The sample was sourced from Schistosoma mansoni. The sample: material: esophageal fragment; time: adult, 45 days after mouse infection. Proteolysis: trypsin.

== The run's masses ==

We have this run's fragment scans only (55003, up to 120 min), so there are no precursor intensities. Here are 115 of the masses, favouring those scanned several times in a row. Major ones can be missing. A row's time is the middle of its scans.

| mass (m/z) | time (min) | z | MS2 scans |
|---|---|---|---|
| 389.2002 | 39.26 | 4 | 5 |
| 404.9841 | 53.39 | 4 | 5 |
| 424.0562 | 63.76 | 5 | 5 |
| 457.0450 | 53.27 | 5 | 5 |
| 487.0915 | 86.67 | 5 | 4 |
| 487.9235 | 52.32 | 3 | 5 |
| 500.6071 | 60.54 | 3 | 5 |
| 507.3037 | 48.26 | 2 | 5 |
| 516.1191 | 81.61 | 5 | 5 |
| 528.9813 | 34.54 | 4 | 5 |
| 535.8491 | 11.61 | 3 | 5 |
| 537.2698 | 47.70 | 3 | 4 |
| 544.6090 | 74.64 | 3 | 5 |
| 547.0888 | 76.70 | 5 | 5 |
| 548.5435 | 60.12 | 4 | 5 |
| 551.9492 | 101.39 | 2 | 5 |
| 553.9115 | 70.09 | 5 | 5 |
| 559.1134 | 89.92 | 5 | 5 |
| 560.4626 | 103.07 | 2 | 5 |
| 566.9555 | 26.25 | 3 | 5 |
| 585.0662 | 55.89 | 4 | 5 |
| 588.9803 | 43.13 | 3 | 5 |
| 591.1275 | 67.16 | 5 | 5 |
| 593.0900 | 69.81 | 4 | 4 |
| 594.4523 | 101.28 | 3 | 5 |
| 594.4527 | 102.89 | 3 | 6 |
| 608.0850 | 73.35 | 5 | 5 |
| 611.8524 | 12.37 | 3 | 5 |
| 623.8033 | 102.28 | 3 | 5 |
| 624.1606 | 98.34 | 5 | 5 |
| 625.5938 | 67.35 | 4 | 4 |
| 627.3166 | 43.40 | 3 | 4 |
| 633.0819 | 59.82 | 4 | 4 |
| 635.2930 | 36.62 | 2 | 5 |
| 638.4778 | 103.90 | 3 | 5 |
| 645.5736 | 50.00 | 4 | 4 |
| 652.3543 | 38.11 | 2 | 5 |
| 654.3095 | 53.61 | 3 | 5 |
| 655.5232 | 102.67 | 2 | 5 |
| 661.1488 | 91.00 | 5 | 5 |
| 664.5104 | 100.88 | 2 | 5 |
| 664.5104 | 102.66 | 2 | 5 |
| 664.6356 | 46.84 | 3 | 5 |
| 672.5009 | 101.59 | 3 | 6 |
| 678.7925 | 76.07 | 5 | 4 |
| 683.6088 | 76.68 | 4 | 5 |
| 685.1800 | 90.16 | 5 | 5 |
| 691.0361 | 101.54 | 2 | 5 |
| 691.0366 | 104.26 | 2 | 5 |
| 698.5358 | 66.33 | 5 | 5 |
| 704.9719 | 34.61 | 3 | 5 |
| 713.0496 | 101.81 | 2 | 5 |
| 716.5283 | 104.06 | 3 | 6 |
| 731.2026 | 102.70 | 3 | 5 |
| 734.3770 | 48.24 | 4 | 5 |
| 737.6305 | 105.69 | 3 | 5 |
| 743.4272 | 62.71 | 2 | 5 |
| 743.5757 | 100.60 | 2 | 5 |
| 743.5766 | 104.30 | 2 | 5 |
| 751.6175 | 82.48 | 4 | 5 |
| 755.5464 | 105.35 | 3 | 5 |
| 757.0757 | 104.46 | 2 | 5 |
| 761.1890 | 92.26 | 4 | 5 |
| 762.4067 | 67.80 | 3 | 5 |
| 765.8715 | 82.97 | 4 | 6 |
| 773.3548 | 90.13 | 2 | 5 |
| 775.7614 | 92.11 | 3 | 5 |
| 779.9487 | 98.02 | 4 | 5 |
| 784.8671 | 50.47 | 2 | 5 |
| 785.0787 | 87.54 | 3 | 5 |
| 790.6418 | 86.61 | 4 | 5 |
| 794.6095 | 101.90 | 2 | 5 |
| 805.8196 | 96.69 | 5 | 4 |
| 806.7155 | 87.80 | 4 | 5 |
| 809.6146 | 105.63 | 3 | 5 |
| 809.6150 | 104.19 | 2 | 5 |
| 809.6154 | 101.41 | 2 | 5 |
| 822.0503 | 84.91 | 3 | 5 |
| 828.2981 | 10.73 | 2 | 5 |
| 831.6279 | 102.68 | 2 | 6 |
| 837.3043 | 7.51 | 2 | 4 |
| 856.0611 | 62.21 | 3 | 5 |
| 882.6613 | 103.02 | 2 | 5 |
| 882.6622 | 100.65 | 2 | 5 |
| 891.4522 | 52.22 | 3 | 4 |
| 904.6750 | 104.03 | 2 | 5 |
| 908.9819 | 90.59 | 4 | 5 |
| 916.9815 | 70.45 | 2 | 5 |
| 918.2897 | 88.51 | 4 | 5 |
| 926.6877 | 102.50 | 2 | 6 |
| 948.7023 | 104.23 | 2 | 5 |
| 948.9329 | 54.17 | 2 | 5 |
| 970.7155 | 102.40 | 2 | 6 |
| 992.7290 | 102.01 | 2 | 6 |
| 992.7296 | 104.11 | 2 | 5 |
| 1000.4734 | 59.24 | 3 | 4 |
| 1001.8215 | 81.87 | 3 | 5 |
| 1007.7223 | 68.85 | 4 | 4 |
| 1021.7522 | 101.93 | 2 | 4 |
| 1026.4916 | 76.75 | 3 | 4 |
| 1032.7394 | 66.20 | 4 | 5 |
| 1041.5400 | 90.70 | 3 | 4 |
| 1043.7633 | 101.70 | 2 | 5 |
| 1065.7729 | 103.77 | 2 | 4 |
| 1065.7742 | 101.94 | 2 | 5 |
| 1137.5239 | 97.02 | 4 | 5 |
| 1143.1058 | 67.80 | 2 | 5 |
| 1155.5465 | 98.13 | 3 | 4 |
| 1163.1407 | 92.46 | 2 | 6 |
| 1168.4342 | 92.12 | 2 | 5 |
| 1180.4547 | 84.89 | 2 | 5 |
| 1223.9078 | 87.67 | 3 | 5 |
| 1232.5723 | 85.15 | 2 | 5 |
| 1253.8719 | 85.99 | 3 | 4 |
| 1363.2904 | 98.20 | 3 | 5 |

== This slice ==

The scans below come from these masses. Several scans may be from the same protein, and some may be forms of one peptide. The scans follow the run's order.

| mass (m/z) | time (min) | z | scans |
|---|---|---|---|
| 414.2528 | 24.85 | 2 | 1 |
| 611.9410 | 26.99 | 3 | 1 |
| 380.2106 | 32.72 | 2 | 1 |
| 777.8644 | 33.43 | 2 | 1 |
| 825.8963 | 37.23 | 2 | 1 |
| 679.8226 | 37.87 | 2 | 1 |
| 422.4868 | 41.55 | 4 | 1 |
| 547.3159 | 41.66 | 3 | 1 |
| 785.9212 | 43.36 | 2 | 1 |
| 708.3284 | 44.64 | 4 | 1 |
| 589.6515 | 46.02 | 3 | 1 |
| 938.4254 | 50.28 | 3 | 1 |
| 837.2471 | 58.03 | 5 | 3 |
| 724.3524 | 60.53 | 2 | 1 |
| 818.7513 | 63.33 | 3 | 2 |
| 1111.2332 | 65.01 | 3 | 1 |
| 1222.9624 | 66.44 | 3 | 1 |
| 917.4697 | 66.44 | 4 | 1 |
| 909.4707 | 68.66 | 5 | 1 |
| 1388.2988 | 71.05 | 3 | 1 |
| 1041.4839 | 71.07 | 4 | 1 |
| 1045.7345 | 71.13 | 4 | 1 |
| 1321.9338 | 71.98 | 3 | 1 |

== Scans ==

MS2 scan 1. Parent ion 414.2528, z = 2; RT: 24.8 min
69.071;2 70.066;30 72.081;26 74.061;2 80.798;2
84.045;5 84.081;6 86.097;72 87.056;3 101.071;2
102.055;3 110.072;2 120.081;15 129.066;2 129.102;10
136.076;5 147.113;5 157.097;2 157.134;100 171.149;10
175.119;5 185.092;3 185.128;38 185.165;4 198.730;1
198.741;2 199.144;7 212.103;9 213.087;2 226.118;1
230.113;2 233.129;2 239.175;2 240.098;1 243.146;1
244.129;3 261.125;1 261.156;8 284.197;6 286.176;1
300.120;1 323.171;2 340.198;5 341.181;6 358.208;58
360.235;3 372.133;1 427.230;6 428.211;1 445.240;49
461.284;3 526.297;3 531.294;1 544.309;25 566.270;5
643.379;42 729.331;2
First choice: AIVVSPNK
Confidence in the match: secure
From: Filamin (A0A3Q0KB95)
Assigned peaks: 147.113 y1, 261.156 y2, 358.208 y3, 445.240 y4, 544.309 y5, 643.379 y6, 185.128 b2, 284.197 b3, 129.102 y1-H2O, 243.146 y2-H2O, 244.129 y2-NH3, 340.198 y3-H2O, 341.181 y3-NH3, 427.230 y4-H2O, 428.211 y4-NH3, 526.297 y5-H2O, 157.134 a2, 157.097 internal-SP-CO, 171.149 internal-VV-CO, 185.092 internal-SP, 199.144 internal-VV, 212.103 internal-PN, 286.176 internal-VVS, 70.066 imm. P, 72.081 imm. V, 84.081 imm. K-NH3, 86.097 imm. L/I, 87.056 imm. N

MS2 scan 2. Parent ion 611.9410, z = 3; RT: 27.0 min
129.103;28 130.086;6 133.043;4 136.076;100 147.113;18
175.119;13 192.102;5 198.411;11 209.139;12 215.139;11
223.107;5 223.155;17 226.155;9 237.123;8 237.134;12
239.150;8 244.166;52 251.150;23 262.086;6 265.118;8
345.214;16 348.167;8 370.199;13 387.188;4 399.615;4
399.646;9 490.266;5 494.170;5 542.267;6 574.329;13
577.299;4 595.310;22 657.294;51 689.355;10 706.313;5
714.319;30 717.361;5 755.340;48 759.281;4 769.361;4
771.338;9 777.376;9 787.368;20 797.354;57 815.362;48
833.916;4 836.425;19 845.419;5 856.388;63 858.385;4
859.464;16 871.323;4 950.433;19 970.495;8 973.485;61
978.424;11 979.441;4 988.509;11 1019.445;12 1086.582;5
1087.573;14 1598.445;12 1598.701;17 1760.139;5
First choice: VRDNGDGTYTC[Carbamidomethyl]SYTPK
Confidence in the match: secure
From: Filamin (A0A3Q0KB95)
Assigned peaks: 147.113 y1, 244.166 y2, 345.214 y3, 595.310 y5, 755.340 y6, 856.388 y7, 1019.445 y8, 542.267 b5, 657.294 b6, 714.319 b7, 815.362 b8, 978.424 b9, 129.103 y1-H2O, 130.086 y1-NH3, 226.155 y2-H2O, 490.266 y4-H2O, 577.299 y5-H2O, 239.150 b2-NH3, 797.354 b8-H2O, 787.368 a8, 950.433 a9, 237.123 internal-TY-CO, 262.086 internal-TC[Carbamidomethyl], 265.118 internal-TY, 133.043 imm. C(cam), 136.076 imm. Y
Another precursor seems to contribute: HLHFDGVKDR [z=2] - 175.119 y1, 251.150 b2, 574.329 y5, 689.355 y6, 836.425 y7, 973.485 y8

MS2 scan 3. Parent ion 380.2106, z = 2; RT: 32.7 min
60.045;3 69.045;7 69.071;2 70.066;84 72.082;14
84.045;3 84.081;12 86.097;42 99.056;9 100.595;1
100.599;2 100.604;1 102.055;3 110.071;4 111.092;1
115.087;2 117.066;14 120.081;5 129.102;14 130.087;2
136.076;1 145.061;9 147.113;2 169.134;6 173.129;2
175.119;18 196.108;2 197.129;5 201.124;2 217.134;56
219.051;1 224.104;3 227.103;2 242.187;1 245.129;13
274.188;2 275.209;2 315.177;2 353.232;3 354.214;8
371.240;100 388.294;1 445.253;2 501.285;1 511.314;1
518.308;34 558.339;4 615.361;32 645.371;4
First choice: GSPFPVR
Confidence in the match: secure
From: Filamin (A0A3Q0KB95)
Assigned peaks: 175.119 y1, 274.188 y2, 371.240 y3, 518.308 y4, 615.361 y5, 145.061 b2, 353.232 y3-H2O, 354.214 y3-NH3, 501.285 y4-NH3, 224.104 b3-H2O, 117.066 a2, 169.134 internal-PV-CO, 197.129 internal-PV, 217.134 internal-PF-CO, 245.129 internal-PF, 60.045 imm. S, 70.066 imm. P, 72.082 imm. V, 120.081 imm. F

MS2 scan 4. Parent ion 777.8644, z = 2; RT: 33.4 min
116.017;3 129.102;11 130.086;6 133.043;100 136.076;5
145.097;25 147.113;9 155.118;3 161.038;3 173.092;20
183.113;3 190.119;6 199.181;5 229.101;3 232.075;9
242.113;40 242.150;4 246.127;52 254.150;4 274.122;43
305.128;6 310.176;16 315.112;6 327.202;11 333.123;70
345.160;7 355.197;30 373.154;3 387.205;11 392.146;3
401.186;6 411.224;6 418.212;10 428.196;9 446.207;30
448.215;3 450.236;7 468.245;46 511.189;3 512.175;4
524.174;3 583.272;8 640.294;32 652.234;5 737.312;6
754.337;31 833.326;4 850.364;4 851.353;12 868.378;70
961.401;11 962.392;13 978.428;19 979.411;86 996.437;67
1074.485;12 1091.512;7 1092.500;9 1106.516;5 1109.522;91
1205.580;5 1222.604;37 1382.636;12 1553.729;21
First choice: TAC[Carbamidomethyl]LIQNNGDGTYK
Confidence in the match: secure
From: Filamin (A0A3Q0KB95)
Assigned peaks: 147.113 y1, 310.176 y2, 411.224 y3, 468.245 y4, 583.272 y5, 640.294 y6, 754.337 y7, 868.378 y8, 996.437 y9, 1109.522 y10, 1222.604 y11, 1382.636 y12, 173.092 b2, 333.123 b3, 446.207 b4, 129.102 y1-H2O, 130.086 y1-NH3, 450.236 y4-H2O, 737.312 y7-NH3, 850.364 y8-H2O, 851.353 y8-NH3, 978.428 y9-H2O, 979.411 y9-NH3, 1091.512 y10-H2O, 1092.500 y10-NH3, 1205.580 y11-NH3, 315.112 b3-H2O, 428.196 b4-H2O, 145.097 a2, 305.128 a3, 418.212 a4, 232.075 internal-AC[Carbamidomethyl], 242.150 internal-IQ, 246.127 internal-C[Carbamidomethyl]L-CO, 274.122 internal-C[Carbamidomethyl]L, 345.160 internal-AC[Carbamidomethyl]L, 387.205 internal-C[Carbamidomethyl]LI, 133.043 imm. C(cam), 136.076 imm. Y

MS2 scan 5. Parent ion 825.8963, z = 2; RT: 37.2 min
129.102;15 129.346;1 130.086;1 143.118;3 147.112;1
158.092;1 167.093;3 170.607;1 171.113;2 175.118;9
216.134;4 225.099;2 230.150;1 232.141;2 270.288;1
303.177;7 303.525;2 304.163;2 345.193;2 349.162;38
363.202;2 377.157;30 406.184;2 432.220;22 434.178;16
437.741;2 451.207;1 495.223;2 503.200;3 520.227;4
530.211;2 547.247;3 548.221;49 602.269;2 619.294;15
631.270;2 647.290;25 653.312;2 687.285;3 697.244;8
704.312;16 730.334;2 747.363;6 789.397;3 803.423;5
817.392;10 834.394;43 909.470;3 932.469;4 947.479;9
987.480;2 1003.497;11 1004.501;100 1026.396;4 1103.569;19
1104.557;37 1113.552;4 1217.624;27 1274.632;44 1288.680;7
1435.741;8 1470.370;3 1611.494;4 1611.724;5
First choice: [Gln->pyro-Glu]-QAGHGNVGISVTDEAGR
Confidence in the match: secure
From: Filamin (A0A3Q0KB95)
Assigned peaks: 175.118 y1, 232.141 y2, 303.177 y3, 432.220 y4, 547.247 y5, 747.363 y7, 834.394 y8, 947.479 y9, 1004.501 y10, 1103.569 y11, 1274.632 y13, 377.157 b4, 434.178 b5, 548.221 b6, 647.290 b7, 704.312 b8, 817.392 b9, 1003.497 b11, 158.092 y1-NH3, 631.270 y6-NH3, 730.334 y7-NH3, 987.480 y10-NH3, 530.211 b6-H2O, 687.285 b8-NH3, 349.162 a4, 406.184 a5, 520.227 a6, 619.294 a7, 789.397 a9, 143.118 internal-GI-CO, 171.113 internal-GI

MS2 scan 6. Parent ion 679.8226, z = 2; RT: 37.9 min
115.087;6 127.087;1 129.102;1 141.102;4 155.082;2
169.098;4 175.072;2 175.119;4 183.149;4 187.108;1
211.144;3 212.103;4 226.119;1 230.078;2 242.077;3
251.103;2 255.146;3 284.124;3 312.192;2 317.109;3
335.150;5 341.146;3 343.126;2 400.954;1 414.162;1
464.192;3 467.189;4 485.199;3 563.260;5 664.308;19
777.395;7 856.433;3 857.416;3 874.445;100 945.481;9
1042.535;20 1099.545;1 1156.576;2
First choice: DSGGPAPLTVEC[Carbamidomethyl]R
Confidence in the match: secure
From: Filamin (A0A3Q0KB95)
Assigned peaks: 175.119 y1, 335.150 y2, 464.192 y3, 563.260 y4, 664.308 y5, 777.395 y6, 874.445 y7, 945.481 y8, 1042.535 y9, 1156.576 y11, 317.109 b4, 414.162 b5, 485.199 b6, 856.433 y7-H2O, 857.416 y7-NH3, 242.077 b3-H2O, 467.189 b6-H2O, 175.072 a2, 127.087 internal-GP-CO, 141.102 internal-PA-CO, 155.082 internal-GP, 169.098 internal-PA, 183.149 internal-PL-CO, 211.144 internal-PL, 212.103 internal-GGP, 226.119 internal-GPA, 312.192 internal-PLT

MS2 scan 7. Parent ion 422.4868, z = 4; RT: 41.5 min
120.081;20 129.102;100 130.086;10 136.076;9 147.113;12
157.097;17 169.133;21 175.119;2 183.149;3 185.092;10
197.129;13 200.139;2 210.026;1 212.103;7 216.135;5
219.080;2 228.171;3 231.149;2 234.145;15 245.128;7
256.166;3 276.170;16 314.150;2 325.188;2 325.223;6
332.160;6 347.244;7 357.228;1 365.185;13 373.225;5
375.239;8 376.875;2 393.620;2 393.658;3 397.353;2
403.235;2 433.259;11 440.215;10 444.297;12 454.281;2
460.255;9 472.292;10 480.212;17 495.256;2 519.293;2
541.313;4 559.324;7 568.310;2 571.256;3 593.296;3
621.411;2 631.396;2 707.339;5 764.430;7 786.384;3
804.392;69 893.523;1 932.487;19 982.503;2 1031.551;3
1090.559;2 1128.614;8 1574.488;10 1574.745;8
First choice: SPFKVPVKPNIDMSK
Confidence in the match: secure
From: Filamin (A0A3Q0KB95)
Assigned peaks: 147.113 y1, 234.145 y2, 365.185 y3, 480.212 y4, 593.296 y5, 707.339 y6, 804.392 y7, 932.487 y8, 1031.551 y9, 1128.614 y10, 376.875 y10^3, 185.092 b2, 332.160 b3, 460.255 b4, 559.324 b5, 129.102 y1-H2O, 130.086 y1-NH3, 216.135 y2-H2O, 786.384 y7-H2O, 314.150 b3-H2O, 541.313 b5-H2O, 157.097 a2, 169.133 internal-VP-CO, 197.129 internal-VP, 212.103 internal-PN, 219.080 internal-MS, 228.171 internal-KV, 245.128 internal-PF, 276.170 internal-FK, 325.188 internal-PNI, 325.223 internal-KVP, 373.225 internal-PFK, 375.239 internal-FKV, 440.215 internal-PNID, 472.292 internal-PFKV, 571.256 internal-PNIDM, 120.081 imm. F

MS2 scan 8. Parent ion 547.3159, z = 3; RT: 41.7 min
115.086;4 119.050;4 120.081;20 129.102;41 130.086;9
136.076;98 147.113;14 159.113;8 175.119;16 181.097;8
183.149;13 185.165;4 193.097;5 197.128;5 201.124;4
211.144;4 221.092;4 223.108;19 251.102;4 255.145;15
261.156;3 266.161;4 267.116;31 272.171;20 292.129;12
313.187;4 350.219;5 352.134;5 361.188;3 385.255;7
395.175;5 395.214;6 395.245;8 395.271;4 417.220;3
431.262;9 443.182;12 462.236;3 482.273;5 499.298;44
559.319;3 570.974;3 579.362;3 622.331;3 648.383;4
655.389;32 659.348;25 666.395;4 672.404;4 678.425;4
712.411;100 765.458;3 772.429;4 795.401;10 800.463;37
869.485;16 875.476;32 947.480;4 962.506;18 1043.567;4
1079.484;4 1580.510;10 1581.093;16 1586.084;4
First choice: KHTVLVSYGGVNIPR
Confidence in the match: secure
From: Filamin (A0A3Q0KB95)
Assigned peaks: 175.119 y1, 272.171 y2, 385.255 y3, 499.298 y4, 655.389 y6, 712.411 y7, 875.476 y8, 962.506 y9, 266.161 b2, 579.362 b5, 678.425 b6, 765.458 b7, 255.145 y2-NH3, 482.273 y4-NH3, 1043.567 y10-H2O, 183.149 internal-IP-CO, 193.097 internal-YG-CO, 201.124 internal-TV, 211.144 internal-IP, 221.092 internal-YG, 223.108 internal-SY-CO, 251.102 internal-SY, 136.076 imm. Y

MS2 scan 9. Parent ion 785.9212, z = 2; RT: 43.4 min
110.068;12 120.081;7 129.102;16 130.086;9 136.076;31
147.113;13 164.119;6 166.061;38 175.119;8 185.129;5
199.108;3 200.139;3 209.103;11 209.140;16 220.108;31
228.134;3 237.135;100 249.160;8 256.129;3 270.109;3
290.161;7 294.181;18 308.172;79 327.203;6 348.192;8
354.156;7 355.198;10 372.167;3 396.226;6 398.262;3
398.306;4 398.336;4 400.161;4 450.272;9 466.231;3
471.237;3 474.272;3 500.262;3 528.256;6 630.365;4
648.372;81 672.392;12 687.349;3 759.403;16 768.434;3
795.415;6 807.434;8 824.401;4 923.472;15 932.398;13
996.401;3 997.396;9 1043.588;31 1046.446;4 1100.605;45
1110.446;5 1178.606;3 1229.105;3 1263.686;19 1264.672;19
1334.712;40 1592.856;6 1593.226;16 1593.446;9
First choice: VHAYGPGLQPTGVFK
Confidence in the match: secure
From: Filamin (A0A3Q0KB95)
Assigned peaks: 147.113 y1, 294.181 y2, 450.272 y4, 648.372 y6, 1043.588 y10, 1100.605 y11, 1334.712 y13, 237.135 b2, 308.172 b3, 471.237 b4, 528.256 b5, 795.415 b8, 923.472 b9, 129.102 y1-H2O, 130.086 y1-NH3, 630.365 y6-H2O, 759.403 y7-NH3, 290.161 b3-H2O, 209.140 a2, 500.262 a5, 199.108 internal-PT, 209.103 internal-HA, 256.129 internal-PTG, 355.198 internal-PTGV, 372.167 internal-HAY, 396.226 internal-PGLQ, 120.081 imm. F, 136.076 imm. Y

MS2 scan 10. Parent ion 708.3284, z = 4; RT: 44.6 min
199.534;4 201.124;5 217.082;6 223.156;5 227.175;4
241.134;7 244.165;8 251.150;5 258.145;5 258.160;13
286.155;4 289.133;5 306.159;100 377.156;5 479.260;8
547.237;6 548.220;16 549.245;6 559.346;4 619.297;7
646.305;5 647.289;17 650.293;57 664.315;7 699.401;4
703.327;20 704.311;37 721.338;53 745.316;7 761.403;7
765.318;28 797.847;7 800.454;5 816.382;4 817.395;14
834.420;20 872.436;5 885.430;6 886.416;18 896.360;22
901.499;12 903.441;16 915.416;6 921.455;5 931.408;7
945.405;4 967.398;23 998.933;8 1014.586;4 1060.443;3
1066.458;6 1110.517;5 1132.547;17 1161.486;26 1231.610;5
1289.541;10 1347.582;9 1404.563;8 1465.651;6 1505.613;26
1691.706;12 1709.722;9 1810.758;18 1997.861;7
First choice: QAGHGNVGISVTDEAGRDVAMDTQDMR
Confidence in the match: secure
From: Filamin (A0A3Q0KB95)
Assigned peaks: 306.159 y2, 549.245 y4, 650.293 y5, 765.318 y6, 896.360 y7, 967.398 y8, 1066.458 y9, 1465.651 y13, 797.847 y14^2, 1709.722 y15, 1810.758 y16, 998.933 y18^2, 664.315 b7, 721.338 b8, 834.420 b9, 921.455 b10, 289.133 y2-NH3, 1691.706 y15-H2O, 377.156 b4-NH3, 547.237 b6-H2O, 548.220 b6-NH3, 646.305 b7-H2O, 647.289 b7-NH3, 703.327 b8-H2O, 704.311 b8-NH3, 817.395 b9-NH3, 903.441 b10-H2O, 201.124 internal-IS, 217.082 internal-TD, 258.145 internal-GIS

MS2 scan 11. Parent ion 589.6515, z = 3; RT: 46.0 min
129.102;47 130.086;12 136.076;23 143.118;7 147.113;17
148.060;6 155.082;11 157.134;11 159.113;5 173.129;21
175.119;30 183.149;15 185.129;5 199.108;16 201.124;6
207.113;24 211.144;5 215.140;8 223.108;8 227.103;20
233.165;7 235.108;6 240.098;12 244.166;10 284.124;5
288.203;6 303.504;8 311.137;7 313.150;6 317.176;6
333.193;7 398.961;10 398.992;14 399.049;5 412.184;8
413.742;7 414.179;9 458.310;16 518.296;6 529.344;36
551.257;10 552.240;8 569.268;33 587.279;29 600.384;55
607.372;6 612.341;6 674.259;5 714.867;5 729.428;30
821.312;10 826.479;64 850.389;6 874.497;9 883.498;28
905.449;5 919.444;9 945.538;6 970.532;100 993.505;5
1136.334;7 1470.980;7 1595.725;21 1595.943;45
First choice: QQATSAPISGPEAAALVR
Confidence in the match: secure
From: Filamin (A0A3Q0KB95)
Assigned peaks: 175.119 y1, 458.310 y4, 529.344 y5, 600.384 y6, 729.428 y7, 826.479 y8, 413.742 y8^2, 883.498 y9, 970.532 y10, 587.279 b6, 240.098 b2-NH3, 311.137 b3-NH3, 412.184 b4-NH3, 569.268 b6-H2O, 155.082 internal-GP, 157.134 internal-AL-CO, 173.129 internal-IS-CO, 183.149 internal-PI-CO, 185.129 internal-AL, 199.108 internal-PE-CO, 201.124 internal-IS, 211.144 internal-PI, 227.103 internal-PE, 284.124 internal-GPE

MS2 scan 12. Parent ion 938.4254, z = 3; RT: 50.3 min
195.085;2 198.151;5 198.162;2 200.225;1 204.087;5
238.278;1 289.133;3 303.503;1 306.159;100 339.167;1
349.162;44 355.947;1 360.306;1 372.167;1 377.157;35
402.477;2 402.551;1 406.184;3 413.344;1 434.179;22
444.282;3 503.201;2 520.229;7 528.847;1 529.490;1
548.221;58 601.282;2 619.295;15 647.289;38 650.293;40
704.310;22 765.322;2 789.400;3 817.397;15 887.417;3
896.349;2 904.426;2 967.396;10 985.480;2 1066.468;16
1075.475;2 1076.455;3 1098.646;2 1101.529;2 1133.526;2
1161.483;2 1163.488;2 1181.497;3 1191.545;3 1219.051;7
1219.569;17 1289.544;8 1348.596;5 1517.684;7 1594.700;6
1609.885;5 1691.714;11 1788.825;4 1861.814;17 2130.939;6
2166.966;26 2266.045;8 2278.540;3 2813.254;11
Relative to scan 10, this peptide measures about 17.03 Da lighter. The peaks in common include that scan's y2, y5, y6, y8 and y9. Shifted by that mass: scan 10's b7 to 647.289, b8 to 704.310, b9 to 817.397, b10 to 904.426.
First choice: [Gln->pyro-Glu]-QAGHGNVGISVTDEAGRDVAMDTQDMR
Confidence in the match: secure
From: Filamin (A0A3Q0KB95)
Assigned peaks: 306.159 y2, 650.293 y5, 765.322 y6, 967.396 y8, 1066.468 y9, 1181.497 y10, 1594.700 y14, 2166.966 y20, 2266.045 y21, 1133.526 y21^2, 1219.051 y23^2, 377.157 b4, 434.179 b5, 548.221 b6, 647.289 b7, 704.310 b8, 817.397 b9, 904.426 b10, 1219.569 b13, 289.133 y2-NH3, 1163.488 y10-H2O, 1691.714 y15-H2O, 1075.475 y20-NH3^2, 985.480 b11-H2O, 601.282 b13-H2O^2, 349.162 a4, 406.184 a5, 520.229 a6, 619.295 a7, 789.400 a9, 2813.254 precursor

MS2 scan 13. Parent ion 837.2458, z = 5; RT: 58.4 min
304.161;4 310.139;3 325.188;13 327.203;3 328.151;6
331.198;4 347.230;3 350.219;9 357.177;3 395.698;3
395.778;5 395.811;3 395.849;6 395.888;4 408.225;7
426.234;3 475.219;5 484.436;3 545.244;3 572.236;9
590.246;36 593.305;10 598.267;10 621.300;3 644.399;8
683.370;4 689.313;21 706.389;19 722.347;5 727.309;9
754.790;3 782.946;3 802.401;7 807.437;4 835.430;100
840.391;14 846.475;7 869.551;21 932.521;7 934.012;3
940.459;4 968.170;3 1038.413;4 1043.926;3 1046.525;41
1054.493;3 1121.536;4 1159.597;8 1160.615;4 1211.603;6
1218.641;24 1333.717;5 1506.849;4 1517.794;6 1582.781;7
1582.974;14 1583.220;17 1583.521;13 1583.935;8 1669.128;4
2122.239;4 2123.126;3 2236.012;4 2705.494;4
First choice: IHVENLEPNITTGVPTEFDVITAGAGPPNNSKPKPTVTVK
Confidence in the match: probable
From: Filamin (A0A3Q0KB95)
Assigned peaks: 347.230 y3, 644.399 y6, 869.551 y8, 1506.849 y14, 846.475 y17^2, 932.521 y19^2, 350.219 b3, 593.305 b5, 706.389 b6, 835.430 b7, 1046.525 b9, 1159.597 b10, 1517.794 b14, 807.437 a7, 310.139 internal-PTE-H2O, 325.188 internal-PNI, 327.203 internal-KPT, 328.151 internal-PTE, 357.177 internal-ENL, 426.234 internal-PNIT, 475.219 internal-PTEF, 590.246 internal-PTEFD, 689.313 internal-PTEFDV

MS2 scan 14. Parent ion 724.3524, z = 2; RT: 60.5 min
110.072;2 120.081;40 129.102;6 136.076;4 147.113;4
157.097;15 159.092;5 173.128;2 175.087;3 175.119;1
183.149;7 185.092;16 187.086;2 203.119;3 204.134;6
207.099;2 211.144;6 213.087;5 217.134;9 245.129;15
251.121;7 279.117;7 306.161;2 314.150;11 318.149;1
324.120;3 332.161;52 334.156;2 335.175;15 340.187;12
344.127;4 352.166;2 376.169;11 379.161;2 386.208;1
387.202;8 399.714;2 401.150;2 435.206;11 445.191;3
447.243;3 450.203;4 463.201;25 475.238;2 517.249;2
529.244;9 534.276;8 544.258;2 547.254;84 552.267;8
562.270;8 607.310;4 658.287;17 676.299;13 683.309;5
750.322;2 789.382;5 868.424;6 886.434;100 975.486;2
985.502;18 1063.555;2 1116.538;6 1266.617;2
First choice: SPFMVPIEPDMGK
Confidence in the match: secure
From: Filamin (A0A3Q0KB95)
Assigned peaks: 147.113 y1, 204.134 y2, 335.175 y3, 450.203 y4, 547.254 y5, 676.299 y6, 789.382 y7, 886.434 y8, 985.502 y9, 1116.538 y10, 185.092 b2, 332.161 b3, 463.201 b4, 562.270 b5, 129.102 y1-H2O, 318.149 y3-NH3, 529.244 y5-H2O, 658.287 y6-H2O, 868.424 y8-H2O, 435.206 y8-NH3^2, 314.150 b3-H2O, 445.191 b4-H2O, 544.258 b5-H2O, 157.097 a2, 534.276 a5, 183.149 internal-PI-CO, 211.144 internal-PI, 213.087 internal-PD, 217.134 internal-PF-CO, 245.129 internal-PF, 251.121 internal-FM-CO, 279.117 internal-FM, 340.187 internal-PIE, 344.127 internal-PDM, 376.169 internal-PFM, 401.150 internal-PDMG, 475.238 internal-PFMV, 552.267 internal-PIEPD, 683.309 internal-PIEPDM, 120.081 imm. F

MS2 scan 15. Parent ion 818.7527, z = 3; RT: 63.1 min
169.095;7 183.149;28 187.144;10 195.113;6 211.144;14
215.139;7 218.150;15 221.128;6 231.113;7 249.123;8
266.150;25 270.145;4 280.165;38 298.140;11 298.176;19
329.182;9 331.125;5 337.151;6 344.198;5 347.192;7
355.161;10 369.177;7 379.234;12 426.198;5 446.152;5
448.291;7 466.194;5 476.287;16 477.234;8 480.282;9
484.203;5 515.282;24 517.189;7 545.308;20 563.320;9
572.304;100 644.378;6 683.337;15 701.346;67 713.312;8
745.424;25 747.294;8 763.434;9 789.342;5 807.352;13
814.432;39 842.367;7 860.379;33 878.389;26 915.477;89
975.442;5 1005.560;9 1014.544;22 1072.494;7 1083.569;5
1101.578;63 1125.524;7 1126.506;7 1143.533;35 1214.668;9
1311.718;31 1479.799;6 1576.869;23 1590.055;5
First choice: FTIDSQDAPPAPLSVTIEGPAEAK
Confidence in the match: secure
From: Filamin (A0A3Q0KB95)
Assigned peaks: 218.150 y2, 347.192 y3, 515.282 y5, 572.304 y6, 701.346 y7, 814.432 y8, 915.477 y9, 1014.544 y10, 1101.578 y11, 1214.668 y12, 1311.718 y13, 1479.799 y15, 1576.869 y16, 249.123 b2, 477.234 b4, 807.352 b7, 878.389 b8, 975.442 b9, 1072.494 b10, 1143.533 b11, 329.182 y3-H2O, 683.337 y7-H2O, 1083.569 y11-H2O, 231.113 b2-H2O, 344.198 b3-H2O, 789.342 b7-H2O, 860.379 b8-H2O, 1125.524 b11-H2O, 1126.506 b11-NH3, 221.128 a2, 169.095 internal-AP, 183.149 internal-PL-CO, 187.144 internal-TI-CO, 195.113 internal-PP, 211.144 internal-PL, 215.139 internal-TI, 266.150 internal-APP, 280.165 internal-PLS-H2O, 298.140 internal-PAE, 298.176 internal-PLS, 331.125 internal-DSQ, 355.161 internal-EGPA, 369.177 internal-PAEA, 379.234 internal-PAPL, 446.152 internal-DSQD, 476.287 internal-PPAPL, 563.320 internal-PPAPLS

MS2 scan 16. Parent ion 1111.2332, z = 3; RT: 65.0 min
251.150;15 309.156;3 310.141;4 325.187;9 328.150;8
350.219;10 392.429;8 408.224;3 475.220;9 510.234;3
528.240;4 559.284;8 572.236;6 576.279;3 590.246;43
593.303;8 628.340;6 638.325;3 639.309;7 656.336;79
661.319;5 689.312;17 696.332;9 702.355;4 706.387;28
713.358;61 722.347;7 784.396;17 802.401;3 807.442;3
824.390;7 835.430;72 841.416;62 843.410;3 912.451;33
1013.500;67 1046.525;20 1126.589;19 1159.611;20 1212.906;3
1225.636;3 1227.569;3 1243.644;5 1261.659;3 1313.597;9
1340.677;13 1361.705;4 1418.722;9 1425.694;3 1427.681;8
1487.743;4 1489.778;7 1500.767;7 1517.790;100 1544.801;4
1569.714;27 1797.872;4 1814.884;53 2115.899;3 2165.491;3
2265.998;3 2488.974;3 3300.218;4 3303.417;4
Against scan 13, the neutral mass is about 850.51 Da lighter. The peaks in common include that scan's b3, b5, b6, b7, b9, b10 and b14. Shifted by that mass: scan 13's y14 to 656.336 (y6 here).
First choice: IHVENLEPNITTGVPTEFDVITAGAGPPNNSK
Confidence in the match: secure
From: Filamin (A0A3Q0KB95)
Assigned peaks: 559.284 y5, 656.336 y6, 713.358 y7, 784.396 y8, 841.416 y9, 912.451 y10, 1013.500 y11, 1126.589 y12, 1340.677 y14, 1487.743 y15, 1814.884 y18, 251.150 b2, 350.219 b3, 593.303 b5, 706.387 b6, 835.430 b7, 1046.525 b9, 1159.611 b10, 1361.705 b12, 1418.722 b13, 1517.790 b14, 638.325 y6-H2O, 639.309 y6-NH3, 696.332 y7-NH3, 824.390 y9-NH3, 1797.872 y18-NH3, 576.279 b5-NH3, 1500.767 b14-NH3, 309.156 internal-PPN, 310.141 internal-PTE-H2O, 325.187 internal-PNI, 328.150 internal-PTE, 475.220 internal-PTEF, 510.234 internal-PPNNS, 590.246 internal-PTEFD, 689.312 internal-PTEFDV

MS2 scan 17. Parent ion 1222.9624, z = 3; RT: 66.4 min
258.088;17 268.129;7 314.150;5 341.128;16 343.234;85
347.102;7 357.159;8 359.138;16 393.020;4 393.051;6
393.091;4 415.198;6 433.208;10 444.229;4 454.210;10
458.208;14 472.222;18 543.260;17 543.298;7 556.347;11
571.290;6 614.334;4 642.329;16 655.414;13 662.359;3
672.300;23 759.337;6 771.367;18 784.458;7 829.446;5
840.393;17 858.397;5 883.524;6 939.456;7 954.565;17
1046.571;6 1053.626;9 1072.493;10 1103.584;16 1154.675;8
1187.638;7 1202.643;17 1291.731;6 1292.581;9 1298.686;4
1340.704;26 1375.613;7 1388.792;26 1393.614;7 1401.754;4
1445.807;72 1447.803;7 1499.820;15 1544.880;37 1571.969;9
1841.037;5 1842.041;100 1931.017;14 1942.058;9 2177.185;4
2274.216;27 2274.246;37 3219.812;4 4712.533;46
First choice: VPC[Carbamidomethyl]TLAESVDGYTPSFTPTVVGPHTVAVEVGGVPVK
Confidence in the match: secure
From: Filamin (A0A3Q0KB95)
Assigned peaks: 343.234 y3, 556.347 y6, 655.414 y7, 784.458 y8, 883.524 y9, 954.565 y10, 1053.626 y11, 1154.675 y12, 1291.731 y13, 1388.792 y14, 1445.807 y15, 1544.880 y16, 1842.041 y19, 2177.185 y22, 2274.246 y23, 357.159 b3, 458.208 b4, 571.290 b5, 642.329 b6, 771.367 b7, 858.397 b8, 1072.493 b10, 1292.581 b12, 1393.614 b13, 840.393 b8-H2O, 939.456 b9-H2O, 1375.613 b13-H2O, 543.298 a5, 614.334 a6, 258.088 internal-PC[Carbamidomethyl], 341.128 internal-PC[Carbamidomethyl]T-H2O, 359.138 internal-PC[Carbamidomethyl]T, 433.208 internal-TPSF, 472.222 internal-PC[Carbamidomethyl]TL, 543.260 internal-PC[Carbamidomethyl]TLA, 672.300 internal-PC[Carbamidomethyl]TLAE

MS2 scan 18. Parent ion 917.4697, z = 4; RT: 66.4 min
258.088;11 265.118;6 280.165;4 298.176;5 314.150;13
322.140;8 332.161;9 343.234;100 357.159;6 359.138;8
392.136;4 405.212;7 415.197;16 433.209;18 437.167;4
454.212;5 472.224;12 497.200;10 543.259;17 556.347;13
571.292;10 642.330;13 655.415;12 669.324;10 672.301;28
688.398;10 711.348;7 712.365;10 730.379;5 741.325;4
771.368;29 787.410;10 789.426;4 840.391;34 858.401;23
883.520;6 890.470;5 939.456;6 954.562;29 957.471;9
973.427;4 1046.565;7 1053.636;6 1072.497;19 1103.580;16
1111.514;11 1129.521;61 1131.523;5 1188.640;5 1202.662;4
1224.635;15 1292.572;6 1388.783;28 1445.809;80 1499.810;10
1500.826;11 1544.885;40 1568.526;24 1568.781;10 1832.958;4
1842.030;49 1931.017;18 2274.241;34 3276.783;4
The same neutral mass as scan 17, at another charge and at about the same time. The peaks in common include that scan's y9, y10, y11, y14, y15, y16, y19 and y23.
First choice: VPC[Carbamidomethyl]TLAESVDGYTPSFTPTVVGPHTVAVEVGGVPVK
Confidence in the match: secure
From: Filamin (A0A3Q0KB95)
Assigned peaks: 343.234 y3, 556.347 y6, 655.415 y7, 883.520 y9, 954.562 y10, 1053.636 y11, 1388.783 y14, 1445.809 y15, 1544.885 y16, 1842.030 y19, 2274.241 y23, 357.159 b3, 571.292 b5, 642.330 b6, 771.368 b7, 858.401 b8, 957.471 b9, 1072.497 b10, 1129.521 b11, 1292.572 b12, 840.391 b8-H2O, 939.456 b9-H2O, 1111.514 b11-H2O, 258.088 internal-PC[Carbamidomethyl], 265.118 internal-YT, 280.165 internal-PTV-H2O, 298.176 internal-PTV, 314.150 internal-PSF-H2O, 322.140 internal-GYT, 332.161 internal-PSF, 359.138 internal-PC[Carbamidomethyl]T, 433.209 internal-TPSF, 437.167 internal-DGYT, 472.224 internal-PC[Carbamidomethyl]TL, 543.259 internal-PC[Carbamidomethyl]TLA, 672.301 internal-PC[Carbamidomethyl]TLAE

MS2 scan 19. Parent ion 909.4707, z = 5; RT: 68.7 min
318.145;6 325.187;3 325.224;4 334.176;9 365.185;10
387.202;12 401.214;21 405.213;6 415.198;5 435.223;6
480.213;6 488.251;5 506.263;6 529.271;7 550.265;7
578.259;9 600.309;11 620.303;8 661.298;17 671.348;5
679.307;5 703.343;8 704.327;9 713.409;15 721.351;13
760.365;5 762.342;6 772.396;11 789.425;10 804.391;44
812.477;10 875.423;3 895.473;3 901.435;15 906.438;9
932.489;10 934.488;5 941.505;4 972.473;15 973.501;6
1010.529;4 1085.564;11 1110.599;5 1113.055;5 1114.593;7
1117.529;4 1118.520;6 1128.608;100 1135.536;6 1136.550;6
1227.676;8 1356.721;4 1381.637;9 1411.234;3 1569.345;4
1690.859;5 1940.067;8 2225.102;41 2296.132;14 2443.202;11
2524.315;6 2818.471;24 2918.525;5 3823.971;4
Relative to scan 7, this peptide measures about 2856.40 Da heavier. Shared peaks include that scan's y3, y4, y7, y8 and y10.
First choice: VAYTANTPGPYYTVQVFFNNQEVPRSPFKVPVKPNIDMSK
Confidence in the match: probable
From: Filamin (A0A3Q0KB95)
Assigned peaks: 365.185 y3, 480.213 y4, 804.391 y7, 932.489 y8, 1128.608 y10, 1227.676 y11, 1940.067 y17, 2524.315 y22, 2818.471 y24, 334.176 b3, 435.223 b4, 506.263 b5, 620.303 b6, 721.351 b7, 875.423 b9, 972.473 b10, 1135.536 b11, 1110.599 y10-H2O, 488.251 b5-H2O, 703.343 b7-H2O, 704.327 b7-NH3, 1117.529 b11-H2O, 1118.520 b11-NH3, 1381.637 b13-H2O, 318.145 internal-GPY, 325.187 internal-PNI, 325.224 internal-KVP, 415.198 internal-PGPY, 578.259 internal-PGPYY, 679.307 internal-PGPYYT, 713.409 internal-PRSPFK

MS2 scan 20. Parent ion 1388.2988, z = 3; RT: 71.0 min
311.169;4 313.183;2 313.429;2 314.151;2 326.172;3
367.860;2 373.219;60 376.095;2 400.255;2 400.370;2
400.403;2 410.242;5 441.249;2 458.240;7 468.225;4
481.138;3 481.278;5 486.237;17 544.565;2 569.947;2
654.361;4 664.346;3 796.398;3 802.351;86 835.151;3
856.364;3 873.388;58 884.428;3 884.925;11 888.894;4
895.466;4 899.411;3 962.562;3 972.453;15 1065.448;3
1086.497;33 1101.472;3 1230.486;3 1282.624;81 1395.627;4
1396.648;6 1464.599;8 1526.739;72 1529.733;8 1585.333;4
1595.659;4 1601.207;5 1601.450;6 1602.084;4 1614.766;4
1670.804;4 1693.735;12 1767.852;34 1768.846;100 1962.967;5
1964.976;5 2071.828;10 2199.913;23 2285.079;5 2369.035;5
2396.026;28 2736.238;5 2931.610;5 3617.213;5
First choice: C[Pyro-carbamidomethyl]SYSPIDDGLHHVEVTYDGAPVPGSPFPVNVAPGC[Carbamidomethyl]DPTR
Confidence in the match: uncertain
From: Filamin (A0A3Q0KB95), if the peptide is right
Assigned peaks: 373.219 y3, 802.351 y7, 873.388 y8, 972.453 y9, 1086.497 y10, 1282.624 y12, 1526.739 y14, 1670.804 y16, 1767.852 y17, 884.428 y17^2, 481.138 b4, 1464.599 b13, 2199.913 b20, 2396.026 b22, 856.364 y8-NH3, 376.095 b3-H2O, 311.169 internal-PVN, 326.172 internal-PID, 410.242 internal-PVNV, 441.249 internal-PFPV, 458.240 internal-FPVN, 481.278 internal-PVNVA, 486.237 internal-PGSPF, 654.361 internal-PFPVNV

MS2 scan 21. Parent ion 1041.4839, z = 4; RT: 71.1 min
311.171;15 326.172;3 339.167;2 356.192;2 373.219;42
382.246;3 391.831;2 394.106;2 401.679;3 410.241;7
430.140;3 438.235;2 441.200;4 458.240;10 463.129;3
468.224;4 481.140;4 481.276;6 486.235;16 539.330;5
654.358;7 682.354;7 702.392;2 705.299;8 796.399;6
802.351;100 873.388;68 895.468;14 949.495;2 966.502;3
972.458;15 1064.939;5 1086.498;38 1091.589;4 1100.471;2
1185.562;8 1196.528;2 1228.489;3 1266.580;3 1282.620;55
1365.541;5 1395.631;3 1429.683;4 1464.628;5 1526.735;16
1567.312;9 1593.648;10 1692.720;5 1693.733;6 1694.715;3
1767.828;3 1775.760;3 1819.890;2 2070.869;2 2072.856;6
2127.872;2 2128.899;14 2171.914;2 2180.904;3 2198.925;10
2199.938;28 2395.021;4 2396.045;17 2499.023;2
First choice: C[Pyro-carbamidomethyl]SYSPIDDGLHHVEVTYDGAPVPGSPFPVNVAPGC[Carbamidomethyl]DPTR
Confidence in the match: favoured
From: Filamin (A0A3Q0KB95), if the peptide is right
Assigned peaks: 373.219 y3, 705.299 y6, 802.351 y7, 401.679 y7^2, 873.388 y8, 972.458 y9, 1086.498 y10, 1185.562 y11, 1282.620 y12, 1429.683 y13, 1526.735 y14, 1767.828 y17, 394.106 b3, 481.140 b4, 1228.489 b11, 1365.541 b12, 1464.628 b13, 1593.648 b14, 1692.720 b15, 2128.899 b19, 1064.939 b19^2, 2199.938 b20, 1100.471 b20^2, 2396.045 b22, 356.192 y3-NH3, 463.129 b4-H2O, 1775.760 b16-H2O, 1266.580 b24-H2O^2, 311.171 internal-PVN, 326.172 internal-PID, 339.167 internal-PGSP, 410.241 internal-PVNV, 430.140 internal-PGC[Carbamidomethyl]D, 438.235 internal-PVPGS, 441.200 internal-PIDD, 458.240 internal-FPVN, 481.276 internal-PVNVA, 486.235 internal-PGSPF, 654.358 internal-PFPVNV, 1693.733 b15 iso1

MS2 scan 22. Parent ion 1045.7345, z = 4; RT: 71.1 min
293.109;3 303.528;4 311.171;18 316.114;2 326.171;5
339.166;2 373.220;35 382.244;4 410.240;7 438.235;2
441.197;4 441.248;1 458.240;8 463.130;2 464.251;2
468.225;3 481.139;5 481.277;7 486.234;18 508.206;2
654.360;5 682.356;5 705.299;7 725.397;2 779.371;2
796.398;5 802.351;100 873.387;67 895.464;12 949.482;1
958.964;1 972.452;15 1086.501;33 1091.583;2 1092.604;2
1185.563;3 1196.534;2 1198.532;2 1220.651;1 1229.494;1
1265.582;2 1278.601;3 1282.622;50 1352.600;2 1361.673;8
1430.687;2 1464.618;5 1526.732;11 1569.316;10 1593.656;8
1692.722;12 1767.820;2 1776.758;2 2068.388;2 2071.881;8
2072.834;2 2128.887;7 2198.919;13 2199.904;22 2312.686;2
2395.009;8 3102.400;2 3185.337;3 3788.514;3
First choice: C[Carbamidomethyl]SYSPIDDGLHHVEVTYDGAPVPGSPFPVNVAPGC[Carbamidomethyl]DPTR
Confidence in the match: probable
From: Filamin (A0A3Q0KB95)
Assigned peaks: 373.220 y3, 705.299 y6, 802.351 y7, 873.387 y8, 972.452 y9, 1086.501 y10, 1185.563 y11, 1282.622 y12, 1526.732 y14, 1265.582 y12-NH3, 2198.919 b20-H2O, 311.171 internal-PVN, 326.171 internal-PID, 339.166 internal-PGSP, 410.240 internal-PVNV, 438.235 internal-PVPGS, 441.197 internal-PIDD, 441.248 internal-PFPV, 458.240 internal-FPVN, 481.277 internal-PVNVA, 486.234 internal-PGSPF, 654.360 internal-PFPVNV, 2199.904 b20-H2O iso1

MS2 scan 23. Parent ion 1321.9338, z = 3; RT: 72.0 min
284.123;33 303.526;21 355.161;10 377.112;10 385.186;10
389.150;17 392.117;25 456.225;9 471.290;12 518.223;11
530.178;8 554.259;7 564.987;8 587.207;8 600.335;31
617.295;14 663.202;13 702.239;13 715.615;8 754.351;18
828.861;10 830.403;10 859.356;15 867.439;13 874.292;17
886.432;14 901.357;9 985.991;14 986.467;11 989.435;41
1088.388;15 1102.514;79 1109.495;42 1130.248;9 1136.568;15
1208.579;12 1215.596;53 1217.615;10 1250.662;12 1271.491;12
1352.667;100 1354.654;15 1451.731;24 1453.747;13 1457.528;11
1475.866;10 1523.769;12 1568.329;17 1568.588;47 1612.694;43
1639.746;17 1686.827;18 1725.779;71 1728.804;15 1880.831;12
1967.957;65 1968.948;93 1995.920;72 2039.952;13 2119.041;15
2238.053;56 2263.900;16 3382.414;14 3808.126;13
First choice: IDC[Carbamidomethyl]TDNGDGSATVAYWPTAPGEYAVHILC[Carbamidomethyl]NDENIPK
Confidence in the match: probable
From: Filamin (A0A3Q0KB95)
Assigned peaks: 471.290 y4, 600.335 y5, 989.435 y8, 1102.514 y9, 1215.596 y10, 1352.667 y11, 1451.731 y12, 1968.948 y17, 2039.952 y18, 2238.053 y20, 389.150 b3, 1728.804 y32-H2O^2, 587.207 b5-H2O, 702.239 b6-NH3, 874.292 b8-NH3, 1088.388 b11-H2O, 284.123 internal-PGE, 355.161 internal-APGE, 377.112 internal-DC[Carbamidomethyl]T, 385.186 internal-WPT, 456.225 internal-WPTA, 518.223 internal-PGEYA, 617.295 internal-PGEYAV

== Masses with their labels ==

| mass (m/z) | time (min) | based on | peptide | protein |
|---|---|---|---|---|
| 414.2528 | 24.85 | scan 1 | AIVVSPNK | Filamin (A0A3Q0KB95) |
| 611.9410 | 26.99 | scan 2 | VRDNGDGTYTC[Carbamidomethyl]SYTPK | Filamin (A0A3Q0KB95) |
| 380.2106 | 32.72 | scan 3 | GSPFPVR | Filamin (A0A3Q0KB95) |
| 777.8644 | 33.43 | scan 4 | TAC[Carbamidomethyl]LIQNNGDGTYK | Filamin (A0A3Q0KB95) |
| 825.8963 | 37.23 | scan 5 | [Gln->pyro-Glu]-QAGHGNVGISVTDEAGR | Filamin (A0A3Q0KB95) |
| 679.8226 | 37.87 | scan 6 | DSGGPAPLTVEC[Carbamidomethyl]R | Filamin (A0A3Q0KB95) |
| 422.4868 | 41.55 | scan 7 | SPFKVPVKPNIDMSK | Filamin (A0A3Q0KB95) |
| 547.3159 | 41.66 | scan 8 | KHTVLVSYGGVNIPR | Filamin (A0A3Q0KB95) |
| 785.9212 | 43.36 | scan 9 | VHAYGPGLQPTGVFK | Filamin (A0A3Q0KB95) |
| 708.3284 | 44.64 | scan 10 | QAGHGNVGISVTDEAGRDVAMDTQDMR | Filamin (A0A3Q0KB95) |
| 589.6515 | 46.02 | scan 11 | QQATSAPISGPEAAALVR | Filamin (A0A3Q0KB95) |
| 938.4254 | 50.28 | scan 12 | [Gln->pyro-Glu]-QAGHGNVGISVTDEAGRDVAMDTQDMR | Filamin (A0A3Q0KB95) |
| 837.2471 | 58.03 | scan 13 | IHVENLEPNITTGVPTEFDVITAGAGPPNNSKPKPTVTVK | Filamin (A0A3Q0KB95) |
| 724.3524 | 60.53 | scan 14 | SPFMVPIEPDMGK | Filamin (A0A3Q0KB95) |
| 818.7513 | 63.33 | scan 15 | FTIDSQDAPPAPLSVTIEGPAEAK | Filamin (A0A3Q0KB95) |
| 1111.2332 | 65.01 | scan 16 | IHVENLEPNITTGVPTEFDVITAGAGPPNNSK | Filamin (A0A3Q0KB95) |
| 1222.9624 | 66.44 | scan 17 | VPC[Carbamidomethyl]TLAESVDGYTPSFTPTVVGPHTVAVEVGGVPVK | Filamin (A0A3Q0KB95) |
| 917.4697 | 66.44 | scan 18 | VPC[Carbamidomethyl]TLAESVDGYTPSFTPTVVGPHTVAVEVGGVPVK | Filamin (A0A3Q0KB95) |
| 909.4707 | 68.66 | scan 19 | VAYTANTPGPYYTVQVFFNNQEVPRSPFKVPVKPNIDMSK | Filamin (A0A3Q0KB95) |
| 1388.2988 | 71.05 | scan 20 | C[Pyro-carbamidomethyl]SYSPIDDGLHHVEVTYDGAPVPGSPFPVNVAPGC[Carbamidomethyl]DPTR (only a guess) | Filamin (A0A3Q0KB95), if the peptide is right |
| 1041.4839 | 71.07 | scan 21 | C[Pyro-carbamidomethyl]SYSPIDDGLHHVEVTYDGAPVPGSPFPVNVAPGC[Carbamidomethyl]DPTR (uncertain) | Filamin (A0A3Q0KB95), if the peptide is right |
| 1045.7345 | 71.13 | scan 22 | C[Carbamidomethyl]SYSPIDDGLHHVEVTYDGAPVPGSPFPVNVAPGC[Carbamidomethyl]DPTR | Filamin (A0A3Q0KB95) |
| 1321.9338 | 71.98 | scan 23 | IDC[Carbamidomethyl]TDNGDGSATVAYWPTAPGEYAVHILC[Carbamidomethyl]NDENIPK | Filamin (A0A3Q0KB95) |

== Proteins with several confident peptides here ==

- Scans 1, 2, 3, 4, 5, 6, 7, 8, 9, 10, 11, 12, 13, 14, 15, 16, 17, 18, 19, 22 and 23: 19 peptides of Filamin (A0A3Q0KB95). These scans cover residues 644-692, 724-736, 747-762, 766-780, 820-846, 852-931, 938-973, 999-1016, 1033-1056, 1092-1098, 1112-1126, 1149-1156 and 1159-1211 of its 2483 residues. Scans 20 and 21 may belong here too.